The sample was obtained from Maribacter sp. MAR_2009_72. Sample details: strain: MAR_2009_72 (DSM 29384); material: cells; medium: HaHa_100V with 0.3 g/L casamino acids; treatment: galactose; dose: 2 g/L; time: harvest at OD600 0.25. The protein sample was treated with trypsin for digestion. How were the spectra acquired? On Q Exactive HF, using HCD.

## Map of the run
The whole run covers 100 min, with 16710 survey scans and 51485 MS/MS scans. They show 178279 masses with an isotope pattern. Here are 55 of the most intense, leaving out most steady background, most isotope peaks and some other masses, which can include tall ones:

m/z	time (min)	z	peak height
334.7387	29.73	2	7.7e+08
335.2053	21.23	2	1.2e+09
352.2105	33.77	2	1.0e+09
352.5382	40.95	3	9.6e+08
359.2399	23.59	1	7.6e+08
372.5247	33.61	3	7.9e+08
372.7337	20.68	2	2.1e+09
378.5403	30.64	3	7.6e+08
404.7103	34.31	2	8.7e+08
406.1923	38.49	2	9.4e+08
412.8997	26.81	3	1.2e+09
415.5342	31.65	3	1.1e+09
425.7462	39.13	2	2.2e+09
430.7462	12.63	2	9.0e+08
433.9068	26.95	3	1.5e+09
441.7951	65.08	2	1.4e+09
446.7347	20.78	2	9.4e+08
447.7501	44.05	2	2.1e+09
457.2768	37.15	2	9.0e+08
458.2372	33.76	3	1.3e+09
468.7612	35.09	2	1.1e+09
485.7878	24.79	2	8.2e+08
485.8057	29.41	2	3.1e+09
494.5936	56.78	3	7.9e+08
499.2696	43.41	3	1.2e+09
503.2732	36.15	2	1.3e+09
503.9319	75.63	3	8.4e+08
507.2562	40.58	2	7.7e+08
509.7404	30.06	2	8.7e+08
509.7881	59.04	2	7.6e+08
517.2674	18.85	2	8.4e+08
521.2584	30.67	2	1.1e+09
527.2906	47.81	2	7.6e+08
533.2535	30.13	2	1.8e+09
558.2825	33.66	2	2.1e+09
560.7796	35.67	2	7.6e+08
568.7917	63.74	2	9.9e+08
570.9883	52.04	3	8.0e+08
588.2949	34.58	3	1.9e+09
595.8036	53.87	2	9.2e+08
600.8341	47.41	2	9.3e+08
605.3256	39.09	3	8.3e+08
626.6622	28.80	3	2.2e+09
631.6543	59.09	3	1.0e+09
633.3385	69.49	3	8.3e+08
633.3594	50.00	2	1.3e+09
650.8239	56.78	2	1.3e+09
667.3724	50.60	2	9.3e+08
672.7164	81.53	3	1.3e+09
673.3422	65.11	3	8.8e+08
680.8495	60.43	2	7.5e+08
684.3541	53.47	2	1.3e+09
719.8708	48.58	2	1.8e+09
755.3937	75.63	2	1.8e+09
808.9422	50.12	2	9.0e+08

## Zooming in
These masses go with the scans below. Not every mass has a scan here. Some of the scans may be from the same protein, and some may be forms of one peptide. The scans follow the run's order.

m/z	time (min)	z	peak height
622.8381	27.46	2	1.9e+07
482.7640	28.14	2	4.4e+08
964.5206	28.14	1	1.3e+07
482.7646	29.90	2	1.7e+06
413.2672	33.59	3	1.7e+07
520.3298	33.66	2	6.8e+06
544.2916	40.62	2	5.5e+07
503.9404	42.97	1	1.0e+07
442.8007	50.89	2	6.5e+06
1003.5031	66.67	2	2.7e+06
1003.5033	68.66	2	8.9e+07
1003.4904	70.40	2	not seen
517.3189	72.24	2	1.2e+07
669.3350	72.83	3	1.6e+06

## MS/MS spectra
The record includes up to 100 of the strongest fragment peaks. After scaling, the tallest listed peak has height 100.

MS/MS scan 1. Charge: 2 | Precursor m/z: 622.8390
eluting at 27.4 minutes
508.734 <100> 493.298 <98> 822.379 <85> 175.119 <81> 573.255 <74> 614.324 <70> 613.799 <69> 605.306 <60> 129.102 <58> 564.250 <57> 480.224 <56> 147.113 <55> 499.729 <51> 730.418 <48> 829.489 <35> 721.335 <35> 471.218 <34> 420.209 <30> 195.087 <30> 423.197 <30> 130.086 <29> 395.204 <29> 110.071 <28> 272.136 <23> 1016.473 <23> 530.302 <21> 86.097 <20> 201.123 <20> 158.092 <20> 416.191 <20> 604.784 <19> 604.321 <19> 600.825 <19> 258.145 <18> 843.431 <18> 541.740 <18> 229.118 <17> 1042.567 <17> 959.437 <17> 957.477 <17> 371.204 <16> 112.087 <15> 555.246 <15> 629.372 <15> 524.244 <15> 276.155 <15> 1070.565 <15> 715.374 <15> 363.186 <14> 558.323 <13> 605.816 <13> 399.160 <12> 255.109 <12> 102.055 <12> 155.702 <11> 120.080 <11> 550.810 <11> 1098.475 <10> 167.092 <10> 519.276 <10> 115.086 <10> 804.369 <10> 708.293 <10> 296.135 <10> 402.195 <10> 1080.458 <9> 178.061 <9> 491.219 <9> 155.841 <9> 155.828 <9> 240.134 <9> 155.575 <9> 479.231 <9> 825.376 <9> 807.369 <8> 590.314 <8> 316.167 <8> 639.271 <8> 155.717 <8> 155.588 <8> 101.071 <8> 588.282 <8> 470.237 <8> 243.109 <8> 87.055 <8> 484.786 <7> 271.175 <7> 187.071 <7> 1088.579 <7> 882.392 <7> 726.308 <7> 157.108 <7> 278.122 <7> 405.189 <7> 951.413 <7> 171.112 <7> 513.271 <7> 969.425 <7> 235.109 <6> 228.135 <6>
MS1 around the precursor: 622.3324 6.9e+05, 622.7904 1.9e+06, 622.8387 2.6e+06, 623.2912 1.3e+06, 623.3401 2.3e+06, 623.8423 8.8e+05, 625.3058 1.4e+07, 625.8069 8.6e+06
First choice: GSDRVTVQNLR (0.99)
Source protein: Large ribosomal subunit protein uL3 (rplC, A0ABU7INT0, Maribacter cobaltidurans)
Fragment assignments:
86.097  imm. L/I
87.055  imm. N
101.071  imm. Q
112.087  imm. R-NH3
157.108  y1-H2O
158.092  y1-NH3
175.119  y1
271.175  y2-NH3
371.204  internal DRV
399.160  b4-NH3
416.191  b4
470.237  b9-H2O 2+
484.786  y8-NH3 2+
493.298  y8 2+
513.271  y4-NH3
530.302  y4
550.810  y9 2+
614.324  precursor-NH3 2+
629.372  y5
715.374  b7
730.418  y6
829.489  y7
843.431  b8
957.477  b9
1042.567  a10
1070.565  b10

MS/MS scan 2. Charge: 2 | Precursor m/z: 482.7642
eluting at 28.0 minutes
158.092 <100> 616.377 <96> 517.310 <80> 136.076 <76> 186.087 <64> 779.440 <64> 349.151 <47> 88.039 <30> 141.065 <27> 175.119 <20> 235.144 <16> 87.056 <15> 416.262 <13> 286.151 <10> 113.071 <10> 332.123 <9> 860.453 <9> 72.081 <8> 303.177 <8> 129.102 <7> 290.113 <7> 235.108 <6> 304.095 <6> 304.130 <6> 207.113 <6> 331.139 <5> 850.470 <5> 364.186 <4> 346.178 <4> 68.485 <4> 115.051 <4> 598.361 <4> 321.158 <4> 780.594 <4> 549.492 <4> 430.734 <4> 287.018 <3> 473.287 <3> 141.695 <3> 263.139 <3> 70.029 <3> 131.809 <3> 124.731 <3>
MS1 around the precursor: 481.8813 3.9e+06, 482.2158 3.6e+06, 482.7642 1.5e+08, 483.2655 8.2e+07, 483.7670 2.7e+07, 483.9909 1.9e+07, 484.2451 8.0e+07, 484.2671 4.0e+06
First choice: NAYVTIQR (0.99)
Source protein: Large ribosomal subunit protein uL3 (rplC, A0ABU7INT0, Maribacter cobaltidurans)
Fragment assignments:
72.081  imm. V
87.056  a1
136.076  imm. Y
158.092  a2
175.119  y1
186.087  b2
207.113  internal AY-CO
235.108  internal AY
235.144  internal YV-CO
263.139  internal YV
286.151  y2-NH3
303.177  y2
321.158  a3
331.139  b3-H2O
332.123  b3-NH3
346.178  internal YVT-H2O
349.151  b3
364.186  internal YVT
416.262  y3
517.310  y4
598.361  y5-H2O
616.377  y5
779.440  y6
850.470  y7

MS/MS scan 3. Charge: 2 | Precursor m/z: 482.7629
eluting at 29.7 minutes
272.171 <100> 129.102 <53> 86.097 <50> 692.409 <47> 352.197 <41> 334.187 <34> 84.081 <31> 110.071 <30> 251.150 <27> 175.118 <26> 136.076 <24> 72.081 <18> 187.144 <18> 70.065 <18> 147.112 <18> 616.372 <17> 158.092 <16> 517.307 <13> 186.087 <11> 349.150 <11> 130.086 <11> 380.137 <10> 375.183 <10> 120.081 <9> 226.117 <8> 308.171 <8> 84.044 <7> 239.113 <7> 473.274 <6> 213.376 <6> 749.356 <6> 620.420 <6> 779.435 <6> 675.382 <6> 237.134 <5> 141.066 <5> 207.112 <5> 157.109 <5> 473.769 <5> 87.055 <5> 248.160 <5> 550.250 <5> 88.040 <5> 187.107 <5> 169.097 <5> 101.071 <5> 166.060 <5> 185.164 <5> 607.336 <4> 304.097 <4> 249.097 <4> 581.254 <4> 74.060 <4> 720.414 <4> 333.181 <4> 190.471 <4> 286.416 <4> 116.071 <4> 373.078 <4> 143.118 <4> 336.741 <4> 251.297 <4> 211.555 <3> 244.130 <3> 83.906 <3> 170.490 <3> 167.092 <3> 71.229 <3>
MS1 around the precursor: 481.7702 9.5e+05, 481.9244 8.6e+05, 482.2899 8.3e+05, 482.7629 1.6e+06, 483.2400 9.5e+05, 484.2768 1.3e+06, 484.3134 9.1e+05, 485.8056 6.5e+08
The same precursor as scan 2, but 2 min later. Recurring here: that scan's b2, b3, y1, y4, y5 and y6.
First choice: NAYVTIQR (0.95)
Source protein: Large ribosomal subunit protein uL3 (rplC, A0ABU7INT0, Maribacter cobaltidurans)
Fragment assignments:
72.081  imm. V
74.060  imm. T
84.044  imm. Q-NH3
86.097  imm. L/I
87.055  a1
101.071  imm. Q
136.076  imm. Y
157.109  y1-H2O
158.092  a2
175.118  y1
186.087  b2
349.150  b3
517.307  y4
616.372  y5
779.435  y6

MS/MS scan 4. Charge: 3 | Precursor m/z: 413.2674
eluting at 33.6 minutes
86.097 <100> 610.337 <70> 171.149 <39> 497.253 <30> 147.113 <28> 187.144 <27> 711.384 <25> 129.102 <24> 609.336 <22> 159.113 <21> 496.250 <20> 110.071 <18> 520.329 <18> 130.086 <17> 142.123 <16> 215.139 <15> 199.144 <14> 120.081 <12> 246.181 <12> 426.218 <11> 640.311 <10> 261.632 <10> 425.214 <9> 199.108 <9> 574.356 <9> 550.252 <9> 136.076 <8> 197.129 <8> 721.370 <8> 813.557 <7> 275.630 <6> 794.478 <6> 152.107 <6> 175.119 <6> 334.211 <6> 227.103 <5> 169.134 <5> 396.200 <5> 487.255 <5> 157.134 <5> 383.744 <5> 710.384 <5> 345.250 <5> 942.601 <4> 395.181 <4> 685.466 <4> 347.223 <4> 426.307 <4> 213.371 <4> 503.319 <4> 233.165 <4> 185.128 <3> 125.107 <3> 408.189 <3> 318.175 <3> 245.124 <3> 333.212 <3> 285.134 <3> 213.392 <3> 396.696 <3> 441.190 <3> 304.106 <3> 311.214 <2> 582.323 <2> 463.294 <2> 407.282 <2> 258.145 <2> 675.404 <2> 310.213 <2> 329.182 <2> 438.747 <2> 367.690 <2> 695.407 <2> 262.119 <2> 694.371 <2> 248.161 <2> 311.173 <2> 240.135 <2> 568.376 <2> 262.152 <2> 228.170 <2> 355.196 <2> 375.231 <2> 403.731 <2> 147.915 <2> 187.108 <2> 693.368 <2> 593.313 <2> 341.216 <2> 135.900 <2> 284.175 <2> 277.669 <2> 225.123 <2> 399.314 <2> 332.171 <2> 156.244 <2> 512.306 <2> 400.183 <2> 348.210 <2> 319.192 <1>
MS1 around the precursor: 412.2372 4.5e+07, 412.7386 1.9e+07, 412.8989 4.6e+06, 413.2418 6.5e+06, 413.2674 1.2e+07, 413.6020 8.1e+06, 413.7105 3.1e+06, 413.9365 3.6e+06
First choice: VVPEKNLLVVK (0.99)
Source protein: Large ribosomal subunit protein uL3 (rplC, A0ABU7INT0, Maribacter cobaltidurans)
Fragment assignments:
86.097  imm. L/I
129.102  y1-H2O
130.086  y1-NH3
147.113  y1
171.149  a2
199.144  b2
228.170  y2-H2O
246.181  y2
341.216  internal NLL
345.250  y3
347.223  y9 3+
355.196  internal PEK
407.282  y7 2+
463.294  y8-NH3 2+
520.329  y9 2+
582.323  internal PEKNL
685.466  y6
695.407  internal PEKNLL
813.557  y7
942.601  y8

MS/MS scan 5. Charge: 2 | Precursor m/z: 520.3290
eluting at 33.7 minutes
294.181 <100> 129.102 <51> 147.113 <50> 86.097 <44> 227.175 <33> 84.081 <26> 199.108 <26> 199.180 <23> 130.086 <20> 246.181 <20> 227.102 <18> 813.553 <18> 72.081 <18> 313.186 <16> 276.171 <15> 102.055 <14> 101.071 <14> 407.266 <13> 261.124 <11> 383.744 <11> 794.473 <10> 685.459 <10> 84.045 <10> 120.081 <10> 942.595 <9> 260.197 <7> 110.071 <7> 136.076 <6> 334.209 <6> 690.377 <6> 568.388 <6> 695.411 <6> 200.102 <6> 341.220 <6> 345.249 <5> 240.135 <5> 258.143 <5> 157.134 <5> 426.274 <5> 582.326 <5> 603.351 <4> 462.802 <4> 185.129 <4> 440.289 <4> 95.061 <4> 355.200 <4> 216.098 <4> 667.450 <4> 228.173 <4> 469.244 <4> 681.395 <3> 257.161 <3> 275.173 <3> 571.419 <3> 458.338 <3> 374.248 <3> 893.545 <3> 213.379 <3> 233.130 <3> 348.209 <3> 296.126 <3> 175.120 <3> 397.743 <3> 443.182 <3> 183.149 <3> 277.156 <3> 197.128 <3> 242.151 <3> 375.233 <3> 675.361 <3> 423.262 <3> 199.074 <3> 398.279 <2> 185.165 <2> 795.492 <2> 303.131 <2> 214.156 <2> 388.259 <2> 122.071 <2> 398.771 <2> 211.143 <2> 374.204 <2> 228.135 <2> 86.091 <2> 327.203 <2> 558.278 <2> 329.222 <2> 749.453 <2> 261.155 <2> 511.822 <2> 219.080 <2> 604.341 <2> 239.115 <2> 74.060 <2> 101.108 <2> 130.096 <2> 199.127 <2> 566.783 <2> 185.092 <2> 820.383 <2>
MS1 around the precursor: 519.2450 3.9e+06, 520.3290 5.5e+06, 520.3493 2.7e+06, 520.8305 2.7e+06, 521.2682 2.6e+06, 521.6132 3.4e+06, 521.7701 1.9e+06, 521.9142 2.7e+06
Against scan 4, this peptide measures about 198.14 Da lighter. The peaks in common include scan 4's y1, y2, y3, y6, y7 and y8.
First choice: PEKNLLVVK (0.99)
Source protein: Large ribosomal subunit protein uL3 (rplC, A0ABU7INT0, Maribacter cobaltidurans)
Fragment assignments:
72.081  imm. V
84.045  imm. E-H2O
84.081  imm. K-NH3
86.097  imm. L/I
101.108  imm. K
102.055  imm. E
129.102  y1-H2O
130.086  y1-NH3
147.113  y1
199.108  a2
227.102  b2
246.181  y2
327.203  a3
341.220  internal NLL
345.249  y3
348.209  b6 2+
355.200  b3
397.743  b7 2+
398.771  y7-NH3 2+
440.289  internal NLLV
458.338  y4
462.802  y8-H2O 2+
469.244  b4
511.822  precursor-NH3 2+
571.419  y5
582.326  b5
685.459  y6
695.411  b6
794.473  b7
813.553  y7
893.545  b8
942.595  y8

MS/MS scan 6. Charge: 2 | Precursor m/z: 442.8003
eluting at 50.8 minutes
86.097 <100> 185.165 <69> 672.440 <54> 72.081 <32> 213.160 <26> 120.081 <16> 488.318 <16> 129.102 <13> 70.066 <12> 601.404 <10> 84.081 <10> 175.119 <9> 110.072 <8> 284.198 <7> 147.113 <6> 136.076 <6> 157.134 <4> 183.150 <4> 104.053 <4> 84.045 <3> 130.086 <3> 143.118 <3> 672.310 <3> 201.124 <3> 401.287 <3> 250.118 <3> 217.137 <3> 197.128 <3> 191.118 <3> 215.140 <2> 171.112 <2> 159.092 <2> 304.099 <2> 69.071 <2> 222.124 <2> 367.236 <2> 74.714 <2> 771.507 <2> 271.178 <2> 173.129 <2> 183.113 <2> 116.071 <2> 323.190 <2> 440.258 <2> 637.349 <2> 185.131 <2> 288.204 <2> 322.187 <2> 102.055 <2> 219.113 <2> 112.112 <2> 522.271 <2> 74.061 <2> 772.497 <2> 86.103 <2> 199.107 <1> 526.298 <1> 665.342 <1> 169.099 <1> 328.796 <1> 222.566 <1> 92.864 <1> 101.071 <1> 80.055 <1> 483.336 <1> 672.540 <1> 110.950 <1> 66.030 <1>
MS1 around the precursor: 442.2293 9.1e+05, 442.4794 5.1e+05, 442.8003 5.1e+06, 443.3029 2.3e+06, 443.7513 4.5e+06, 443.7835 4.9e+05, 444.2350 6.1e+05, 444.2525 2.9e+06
First choice: LVALSIIR (0.99)
Source protein: Transcriptional regulator MntR (SAMN05192540_1387, A0A1H4LQE5, Maribacter dokdonensis)
Fragment assignments:
72.081  imm. V
86.097  imm. L/I
143.118  internal VA-CO
171.112  internal VA
173.129  internal LS-CO
175.119  y1
183.113  internal LS-H2O
185.165  a2
201.124  internal LS
213.160  b2
271.178  y2-NH3
284.198  b3
288.204  y2
401.287  y3
488.318  y4
601.404  y5
672.440  y6
771.507  y7

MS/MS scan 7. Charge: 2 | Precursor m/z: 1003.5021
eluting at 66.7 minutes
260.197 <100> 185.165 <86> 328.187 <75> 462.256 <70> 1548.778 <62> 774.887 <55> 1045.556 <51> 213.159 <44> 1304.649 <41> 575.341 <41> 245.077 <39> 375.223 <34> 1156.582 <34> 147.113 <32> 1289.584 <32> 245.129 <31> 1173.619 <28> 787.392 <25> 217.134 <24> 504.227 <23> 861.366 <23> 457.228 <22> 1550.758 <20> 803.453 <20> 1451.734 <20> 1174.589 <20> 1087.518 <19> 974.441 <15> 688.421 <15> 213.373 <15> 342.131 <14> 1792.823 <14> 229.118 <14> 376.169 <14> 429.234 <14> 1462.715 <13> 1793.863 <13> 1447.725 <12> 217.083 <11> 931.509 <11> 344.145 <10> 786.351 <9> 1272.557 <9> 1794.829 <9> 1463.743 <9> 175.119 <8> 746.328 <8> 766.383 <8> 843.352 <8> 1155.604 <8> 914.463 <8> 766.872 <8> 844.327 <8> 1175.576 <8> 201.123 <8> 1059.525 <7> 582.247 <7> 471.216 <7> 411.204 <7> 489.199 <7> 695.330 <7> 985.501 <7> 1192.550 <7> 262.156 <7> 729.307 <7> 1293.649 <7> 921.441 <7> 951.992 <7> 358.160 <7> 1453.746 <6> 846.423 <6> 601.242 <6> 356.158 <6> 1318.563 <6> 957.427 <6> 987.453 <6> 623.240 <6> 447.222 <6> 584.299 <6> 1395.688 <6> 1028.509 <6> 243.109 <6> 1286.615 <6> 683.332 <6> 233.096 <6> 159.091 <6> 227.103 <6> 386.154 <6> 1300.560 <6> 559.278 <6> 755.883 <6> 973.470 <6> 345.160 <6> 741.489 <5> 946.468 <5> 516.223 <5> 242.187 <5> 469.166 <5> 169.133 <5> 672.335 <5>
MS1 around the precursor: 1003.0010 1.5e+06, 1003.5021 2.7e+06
First choice: VIDEPFMQNQDIISDLK as its M+1 isotope (0.99)
Fragment assignments:
147.113  y1
185.165  a2
201.123  internal IS
213.159  b2
217.083  internal DE-CO
217.134  internal PF-CO
227.103  internal EP
229.118  internal ID
242.187  y2-H2O
243.109  internal QN
245.077  internal DE
245.129  internal PF
260.197  y2
328.187  b3
342.131  internal DEP
358.160  internal IDE
375.223  y3
376.169  internal PFM
429.234  a4
457.228  b4
462.256  y4
471.216  internal NQDI
489.199  internal DEPF
504.227  internal PFMQ
575.341  y5
683.332  b6-H2O
688.421  y6
746.328  internal PFMQNQ
766.383  y13-NH3 2+
774.887  y13 2+
803.453  y7
931.509  y8
1045.556  y9
1155.604  y10-H2O
1156.582  y10-NH3
1173.619  y10
1300.560  b11-NH3
1304.649  y11
1451.734  y12
1548.778  y13
1792.823  y15

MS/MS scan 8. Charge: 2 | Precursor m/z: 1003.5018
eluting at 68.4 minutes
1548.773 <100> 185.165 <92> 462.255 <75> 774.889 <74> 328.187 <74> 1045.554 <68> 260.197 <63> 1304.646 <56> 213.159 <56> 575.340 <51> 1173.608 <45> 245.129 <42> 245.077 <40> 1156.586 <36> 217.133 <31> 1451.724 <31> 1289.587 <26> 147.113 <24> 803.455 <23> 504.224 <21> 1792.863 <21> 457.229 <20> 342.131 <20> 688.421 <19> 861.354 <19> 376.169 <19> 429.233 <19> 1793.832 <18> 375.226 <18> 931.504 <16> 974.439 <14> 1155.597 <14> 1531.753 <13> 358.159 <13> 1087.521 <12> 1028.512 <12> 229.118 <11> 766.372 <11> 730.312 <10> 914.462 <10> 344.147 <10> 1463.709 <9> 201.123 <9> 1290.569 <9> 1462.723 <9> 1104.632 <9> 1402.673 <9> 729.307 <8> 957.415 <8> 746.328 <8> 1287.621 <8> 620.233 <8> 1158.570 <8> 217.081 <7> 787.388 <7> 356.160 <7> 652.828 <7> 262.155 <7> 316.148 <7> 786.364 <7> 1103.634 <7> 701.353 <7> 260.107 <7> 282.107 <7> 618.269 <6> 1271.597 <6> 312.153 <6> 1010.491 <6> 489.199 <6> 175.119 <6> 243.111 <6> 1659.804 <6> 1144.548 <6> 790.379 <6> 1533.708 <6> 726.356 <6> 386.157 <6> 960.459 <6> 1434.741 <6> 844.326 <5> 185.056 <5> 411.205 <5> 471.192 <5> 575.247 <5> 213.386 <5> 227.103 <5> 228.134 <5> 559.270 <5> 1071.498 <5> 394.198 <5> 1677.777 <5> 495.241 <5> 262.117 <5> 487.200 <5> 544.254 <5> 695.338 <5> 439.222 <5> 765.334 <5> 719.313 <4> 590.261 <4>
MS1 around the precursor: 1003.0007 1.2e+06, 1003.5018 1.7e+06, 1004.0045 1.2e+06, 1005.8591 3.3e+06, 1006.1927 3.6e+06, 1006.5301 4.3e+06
First choice: VIDEPFMQNQDIISDLK as its M+1 isotope (0.99)
Fragment assignments:
147.113  y1
185.165  a2
201.123  internal IS
213.159  b2
217.081  internal DE-CO
217.133  internal PF-CO
227.103  internal EP
229.118  internal ID
243.111  internal QN
245.077  internal DE
245.129  internal PF
260.107  internal MQ
260.197  y2
316.148  internal ISD
328.187  b3
342.131  internal DEP
358.159  internal IDE
375.226  y3
376.169  internal PFM
429.233  a4
439.222  b4-H2O
457.229  b4
462.255  y4
489.199  internal DEPF
504.224  internal PFMQ
575.340  y5
618.269  internal PFMQN
652.828  y11 2+
688.421  y6
701.353  b6
726.356  y12 2+
746.328  internal PFMQNQ
766.372  y13-NH3 2+
774.889  y13 2+
803.455  y7
931.504  y8
960.459  b8
1028.512  y9-NH3
1045.554  y9
1155.597  y10-H2O
1156.586  y10-NH3
1173.608  y10
1287.621  y11-NH3
1304.646  y11
1451.724  y12
1531.753  y13-NH3
1548.773  y13
1659.804  y14-H2O
1792.863  y15

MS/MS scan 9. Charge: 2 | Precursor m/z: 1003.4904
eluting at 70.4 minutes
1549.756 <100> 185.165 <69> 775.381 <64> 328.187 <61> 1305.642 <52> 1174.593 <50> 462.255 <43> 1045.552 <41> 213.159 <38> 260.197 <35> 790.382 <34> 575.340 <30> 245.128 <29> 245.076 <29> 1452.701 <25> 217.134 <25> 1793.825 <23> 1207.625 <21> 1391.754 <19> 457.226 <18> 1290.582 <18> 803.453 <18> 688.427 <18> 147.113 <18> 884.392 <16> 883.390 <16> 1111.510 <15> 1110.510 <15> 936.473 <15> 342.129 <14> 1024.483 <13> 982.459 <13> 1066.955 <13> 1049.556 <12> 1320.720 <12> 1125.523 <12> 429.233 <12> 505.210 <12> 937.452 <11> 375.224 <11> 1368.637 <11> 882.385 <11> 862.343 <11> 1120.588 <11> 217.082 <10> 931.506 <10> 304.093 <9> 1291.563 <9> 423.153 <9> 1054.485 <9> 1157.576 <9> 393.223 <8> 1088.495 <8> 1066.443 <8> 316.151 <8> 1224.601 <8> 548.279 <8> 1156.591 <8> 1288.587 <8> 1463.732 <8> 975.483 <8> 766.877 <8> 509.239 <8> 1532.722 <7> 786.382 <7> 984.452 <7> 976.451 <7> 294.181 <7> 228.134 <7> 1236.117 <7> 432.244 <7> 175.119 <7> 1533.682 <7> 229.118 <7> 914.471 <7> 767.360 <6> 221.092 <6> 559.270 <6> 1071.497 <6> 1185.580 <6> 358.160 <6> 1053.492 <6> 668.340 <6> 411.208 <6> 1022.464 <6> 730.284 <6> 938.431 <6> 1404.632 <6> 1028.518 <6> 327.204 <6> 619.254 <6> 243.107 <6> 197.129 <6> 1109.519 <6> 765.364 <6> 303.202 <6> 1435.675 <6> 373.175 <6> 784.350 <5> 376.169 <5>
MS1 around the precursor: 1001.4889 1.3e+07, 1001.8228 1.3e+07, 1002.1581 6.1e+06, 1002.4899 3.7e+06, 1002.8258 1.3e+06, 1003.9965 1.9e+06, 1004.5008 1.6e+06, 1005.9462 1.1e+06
First choice: VIDEPFMQ(deam)NQDIISDLK (0.98)
Fragment assignments:
147.113  y1
185.165  a2
213.159  b2
217.082  internal DE-CO
217.134  internal PF-CO
229.118  internal ID
243.107  internal NQ
245.076  internal DE
245.128  internal PF
260.197  y2
316.151  internal ISD
328.187  b3
342.129  internal DEP
358.160  internal IDE
375.224  y3
376.169  internal PFM
429.233  a4
457.226  b4
462.255  y4
505.210  internal EPFM
575.340  y5
619.254  internal PFMQ(deam)N
688.427  y6
775.381  y13 2+
803.453  y7
931.506  y8
1028.518  y9-NH3
1045.552  y9
1156.591  y10-H2O
1157.576  y10-NH3
1174.593  y10
1305.642  y11
1435.675  y12-NH3
1452.701  y12
1532.722  y13-NH3
1549.756  y13
1793.825  y15

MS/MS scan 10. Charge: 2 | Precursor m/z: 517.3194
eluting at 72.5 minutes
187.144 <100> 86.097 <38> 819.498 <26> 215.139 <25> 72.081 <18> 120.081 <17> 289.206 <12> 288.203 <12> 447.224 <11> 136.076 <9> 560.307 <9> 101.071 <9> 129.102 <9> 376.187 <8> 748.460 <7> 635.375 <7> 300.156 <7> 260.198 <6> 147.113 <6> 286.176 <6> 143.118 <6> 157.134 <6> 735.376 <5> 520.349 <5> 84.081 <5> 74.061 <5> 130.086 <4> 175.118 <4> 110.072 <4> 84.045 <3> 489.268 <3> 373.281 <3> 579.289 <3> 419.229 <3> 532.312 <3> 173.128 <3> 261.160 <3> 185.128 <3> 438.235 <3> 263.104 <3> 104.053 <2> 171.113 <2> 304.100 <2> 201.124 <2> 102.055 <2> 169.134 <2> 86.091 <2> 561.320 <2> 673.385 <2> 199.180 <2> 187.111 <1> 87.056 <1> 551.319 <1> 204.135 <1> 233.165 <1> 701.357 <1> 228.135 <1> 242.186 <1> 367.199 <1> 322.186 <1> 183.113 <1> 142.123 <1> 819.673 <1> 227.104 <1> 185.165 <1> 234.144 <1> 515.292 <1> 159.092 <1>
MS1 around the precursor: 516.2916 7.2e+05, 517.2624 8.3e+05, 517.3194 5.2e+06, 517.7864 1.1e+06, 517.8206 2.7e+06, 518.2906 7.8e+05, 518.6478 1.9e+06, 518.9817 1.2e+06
First choice: TLAIDFLLK (0.99)
Fragment assignments:
74.061  a1
84.081  imm. K-NH3
86.097  imm. L/I
120.081  imm. F
129.102  y1-H2O
130.086  y1-NH3
147.113  y1
157.134  internal LA-CO
185.128  internal LA
187.144  a2
215.139  b2
233.165  internal FL-CO
242.186  y2-H2O
260.198  y2
261.160  internal FL
263.104  internal DF
286.176  b3
300.156  internal AID
373.281  y3
376.187  internal IDF
447.224  internal AIDF
489.268  internal IDFL
520.349  y4
635.375  y5
748.460  y6
819.498  y7

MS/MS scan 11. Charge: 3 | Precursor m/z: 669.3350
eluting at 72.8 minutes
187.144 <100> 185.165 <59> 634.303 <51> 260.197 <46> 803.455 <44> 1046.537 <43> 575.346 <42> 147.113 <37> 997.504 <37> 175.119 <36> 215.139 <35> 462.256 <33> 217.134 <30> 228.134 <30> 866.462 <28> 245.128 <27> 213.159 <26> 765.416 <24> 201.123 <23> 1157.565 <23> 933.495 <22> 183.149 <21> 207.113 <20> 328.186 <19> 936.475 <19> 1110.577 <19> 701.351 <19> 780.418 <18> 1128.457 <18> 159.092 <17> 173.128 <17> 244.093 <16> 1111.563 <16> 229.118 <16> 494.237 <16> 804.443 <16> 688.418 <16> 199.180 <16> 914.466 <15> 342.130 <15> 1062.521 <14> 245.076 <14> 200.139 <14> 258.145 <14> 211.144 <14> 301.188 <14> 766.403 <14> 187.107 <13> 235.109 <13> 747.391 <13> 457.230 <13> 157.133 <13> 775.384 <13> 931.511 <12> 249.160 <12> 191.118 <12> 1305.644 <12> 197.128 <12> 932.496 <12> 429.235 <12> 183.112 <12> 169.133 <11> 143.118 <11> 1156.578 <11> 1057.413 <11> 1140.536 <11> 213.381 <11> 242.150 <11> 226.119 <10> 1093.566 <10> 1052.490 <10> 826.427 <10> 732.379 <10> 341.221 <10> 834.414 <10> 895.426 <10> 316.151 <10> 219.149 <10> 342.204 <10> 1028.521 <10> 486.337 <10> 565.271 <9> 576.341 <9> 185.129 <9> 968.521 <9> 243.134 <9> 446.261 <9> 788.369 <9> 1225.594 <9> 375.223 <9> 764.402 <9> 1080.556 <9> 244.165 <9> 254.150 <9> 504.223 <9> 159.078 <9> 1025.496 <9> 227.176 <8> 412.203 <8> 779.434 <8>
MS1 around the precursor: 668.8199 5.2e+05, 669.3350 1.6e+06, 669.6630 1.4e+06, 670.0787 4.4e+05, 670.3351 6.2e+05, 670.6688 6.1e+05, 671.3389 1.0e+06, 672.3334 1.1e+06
Same neutral mass as scan 9, at another charge, but 2 min later. A modification may sit on another residue here, which would move the fragments between the two sites. Shared peaks include scan 9's y3, y4, y5, y6, y7, y8, y11 and y13 2+.
First choice: VIDEPFMQN(deam)QDIISDLK (0.80); or VIDEPFMQNQ(deam)DIISDLK (0.15)
The peaks do not settle the modification site.
Fragment assignments, assuming the first:
147.113  y1
185.165  a2
213.159  b2
260.197  y2
316.151  internal ISD
328.186  b3
342.130  internal DEP
342.204  internal DII
375.223  y3
429.235  a4
457.230  b4
462.256  y4
575.346  y5
688.418  y6
701.351  b6
775.384  y13 2+
803.455  y7
931.511  y8
1028.521  y9-H2O
1046.537  y9
1156.578  y10-H2O
1157.565  y10-NH3
1305.644  y11

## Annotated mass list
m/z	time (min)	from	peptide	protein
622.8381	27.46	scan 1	GSDRVTVQNLR	rplC
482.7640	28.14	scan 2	NAYVTIQR	rplC
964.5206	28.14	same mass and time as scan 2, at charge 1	NAYVTIQR	rplC
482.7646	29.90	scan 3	NAYVTIQR	rplC
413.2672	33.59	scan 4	VVPEKNLLVVK	rplC
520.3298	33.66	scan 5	PEKNLLVVK	rplC
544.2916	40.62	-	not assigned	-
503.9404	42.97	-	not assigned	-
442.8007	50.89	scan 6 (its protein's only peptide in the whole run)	LVALSIIR	Transcriptional regulator MntR (A0A1H4LQE5) (rests on one peptide)
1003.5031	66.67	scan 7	VIDEPFMQNQDIISDLK as its M+1 isotope	-
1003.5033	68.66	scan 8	VIDEPFMQNQDIISDLK as its M+1 isotope	-
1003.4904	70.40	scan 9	VIDEPFMQ(deam)NQDIISDLK	-
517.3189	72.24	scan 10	TLAIDFLLK	-
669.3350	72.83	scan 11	VIDEPFMQN(deam)QDIISDLK (site uncertain)	-

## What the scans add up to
- Scans 1, 2, 3, 4 and 5: 4 peptides of Large ribosomal subunit protein uL3 (rplC, A0ABU7INT0, Maribacter cobaltidurans). These scans cover residues 166-176, 180-190 and 198-205 of its 207 residues.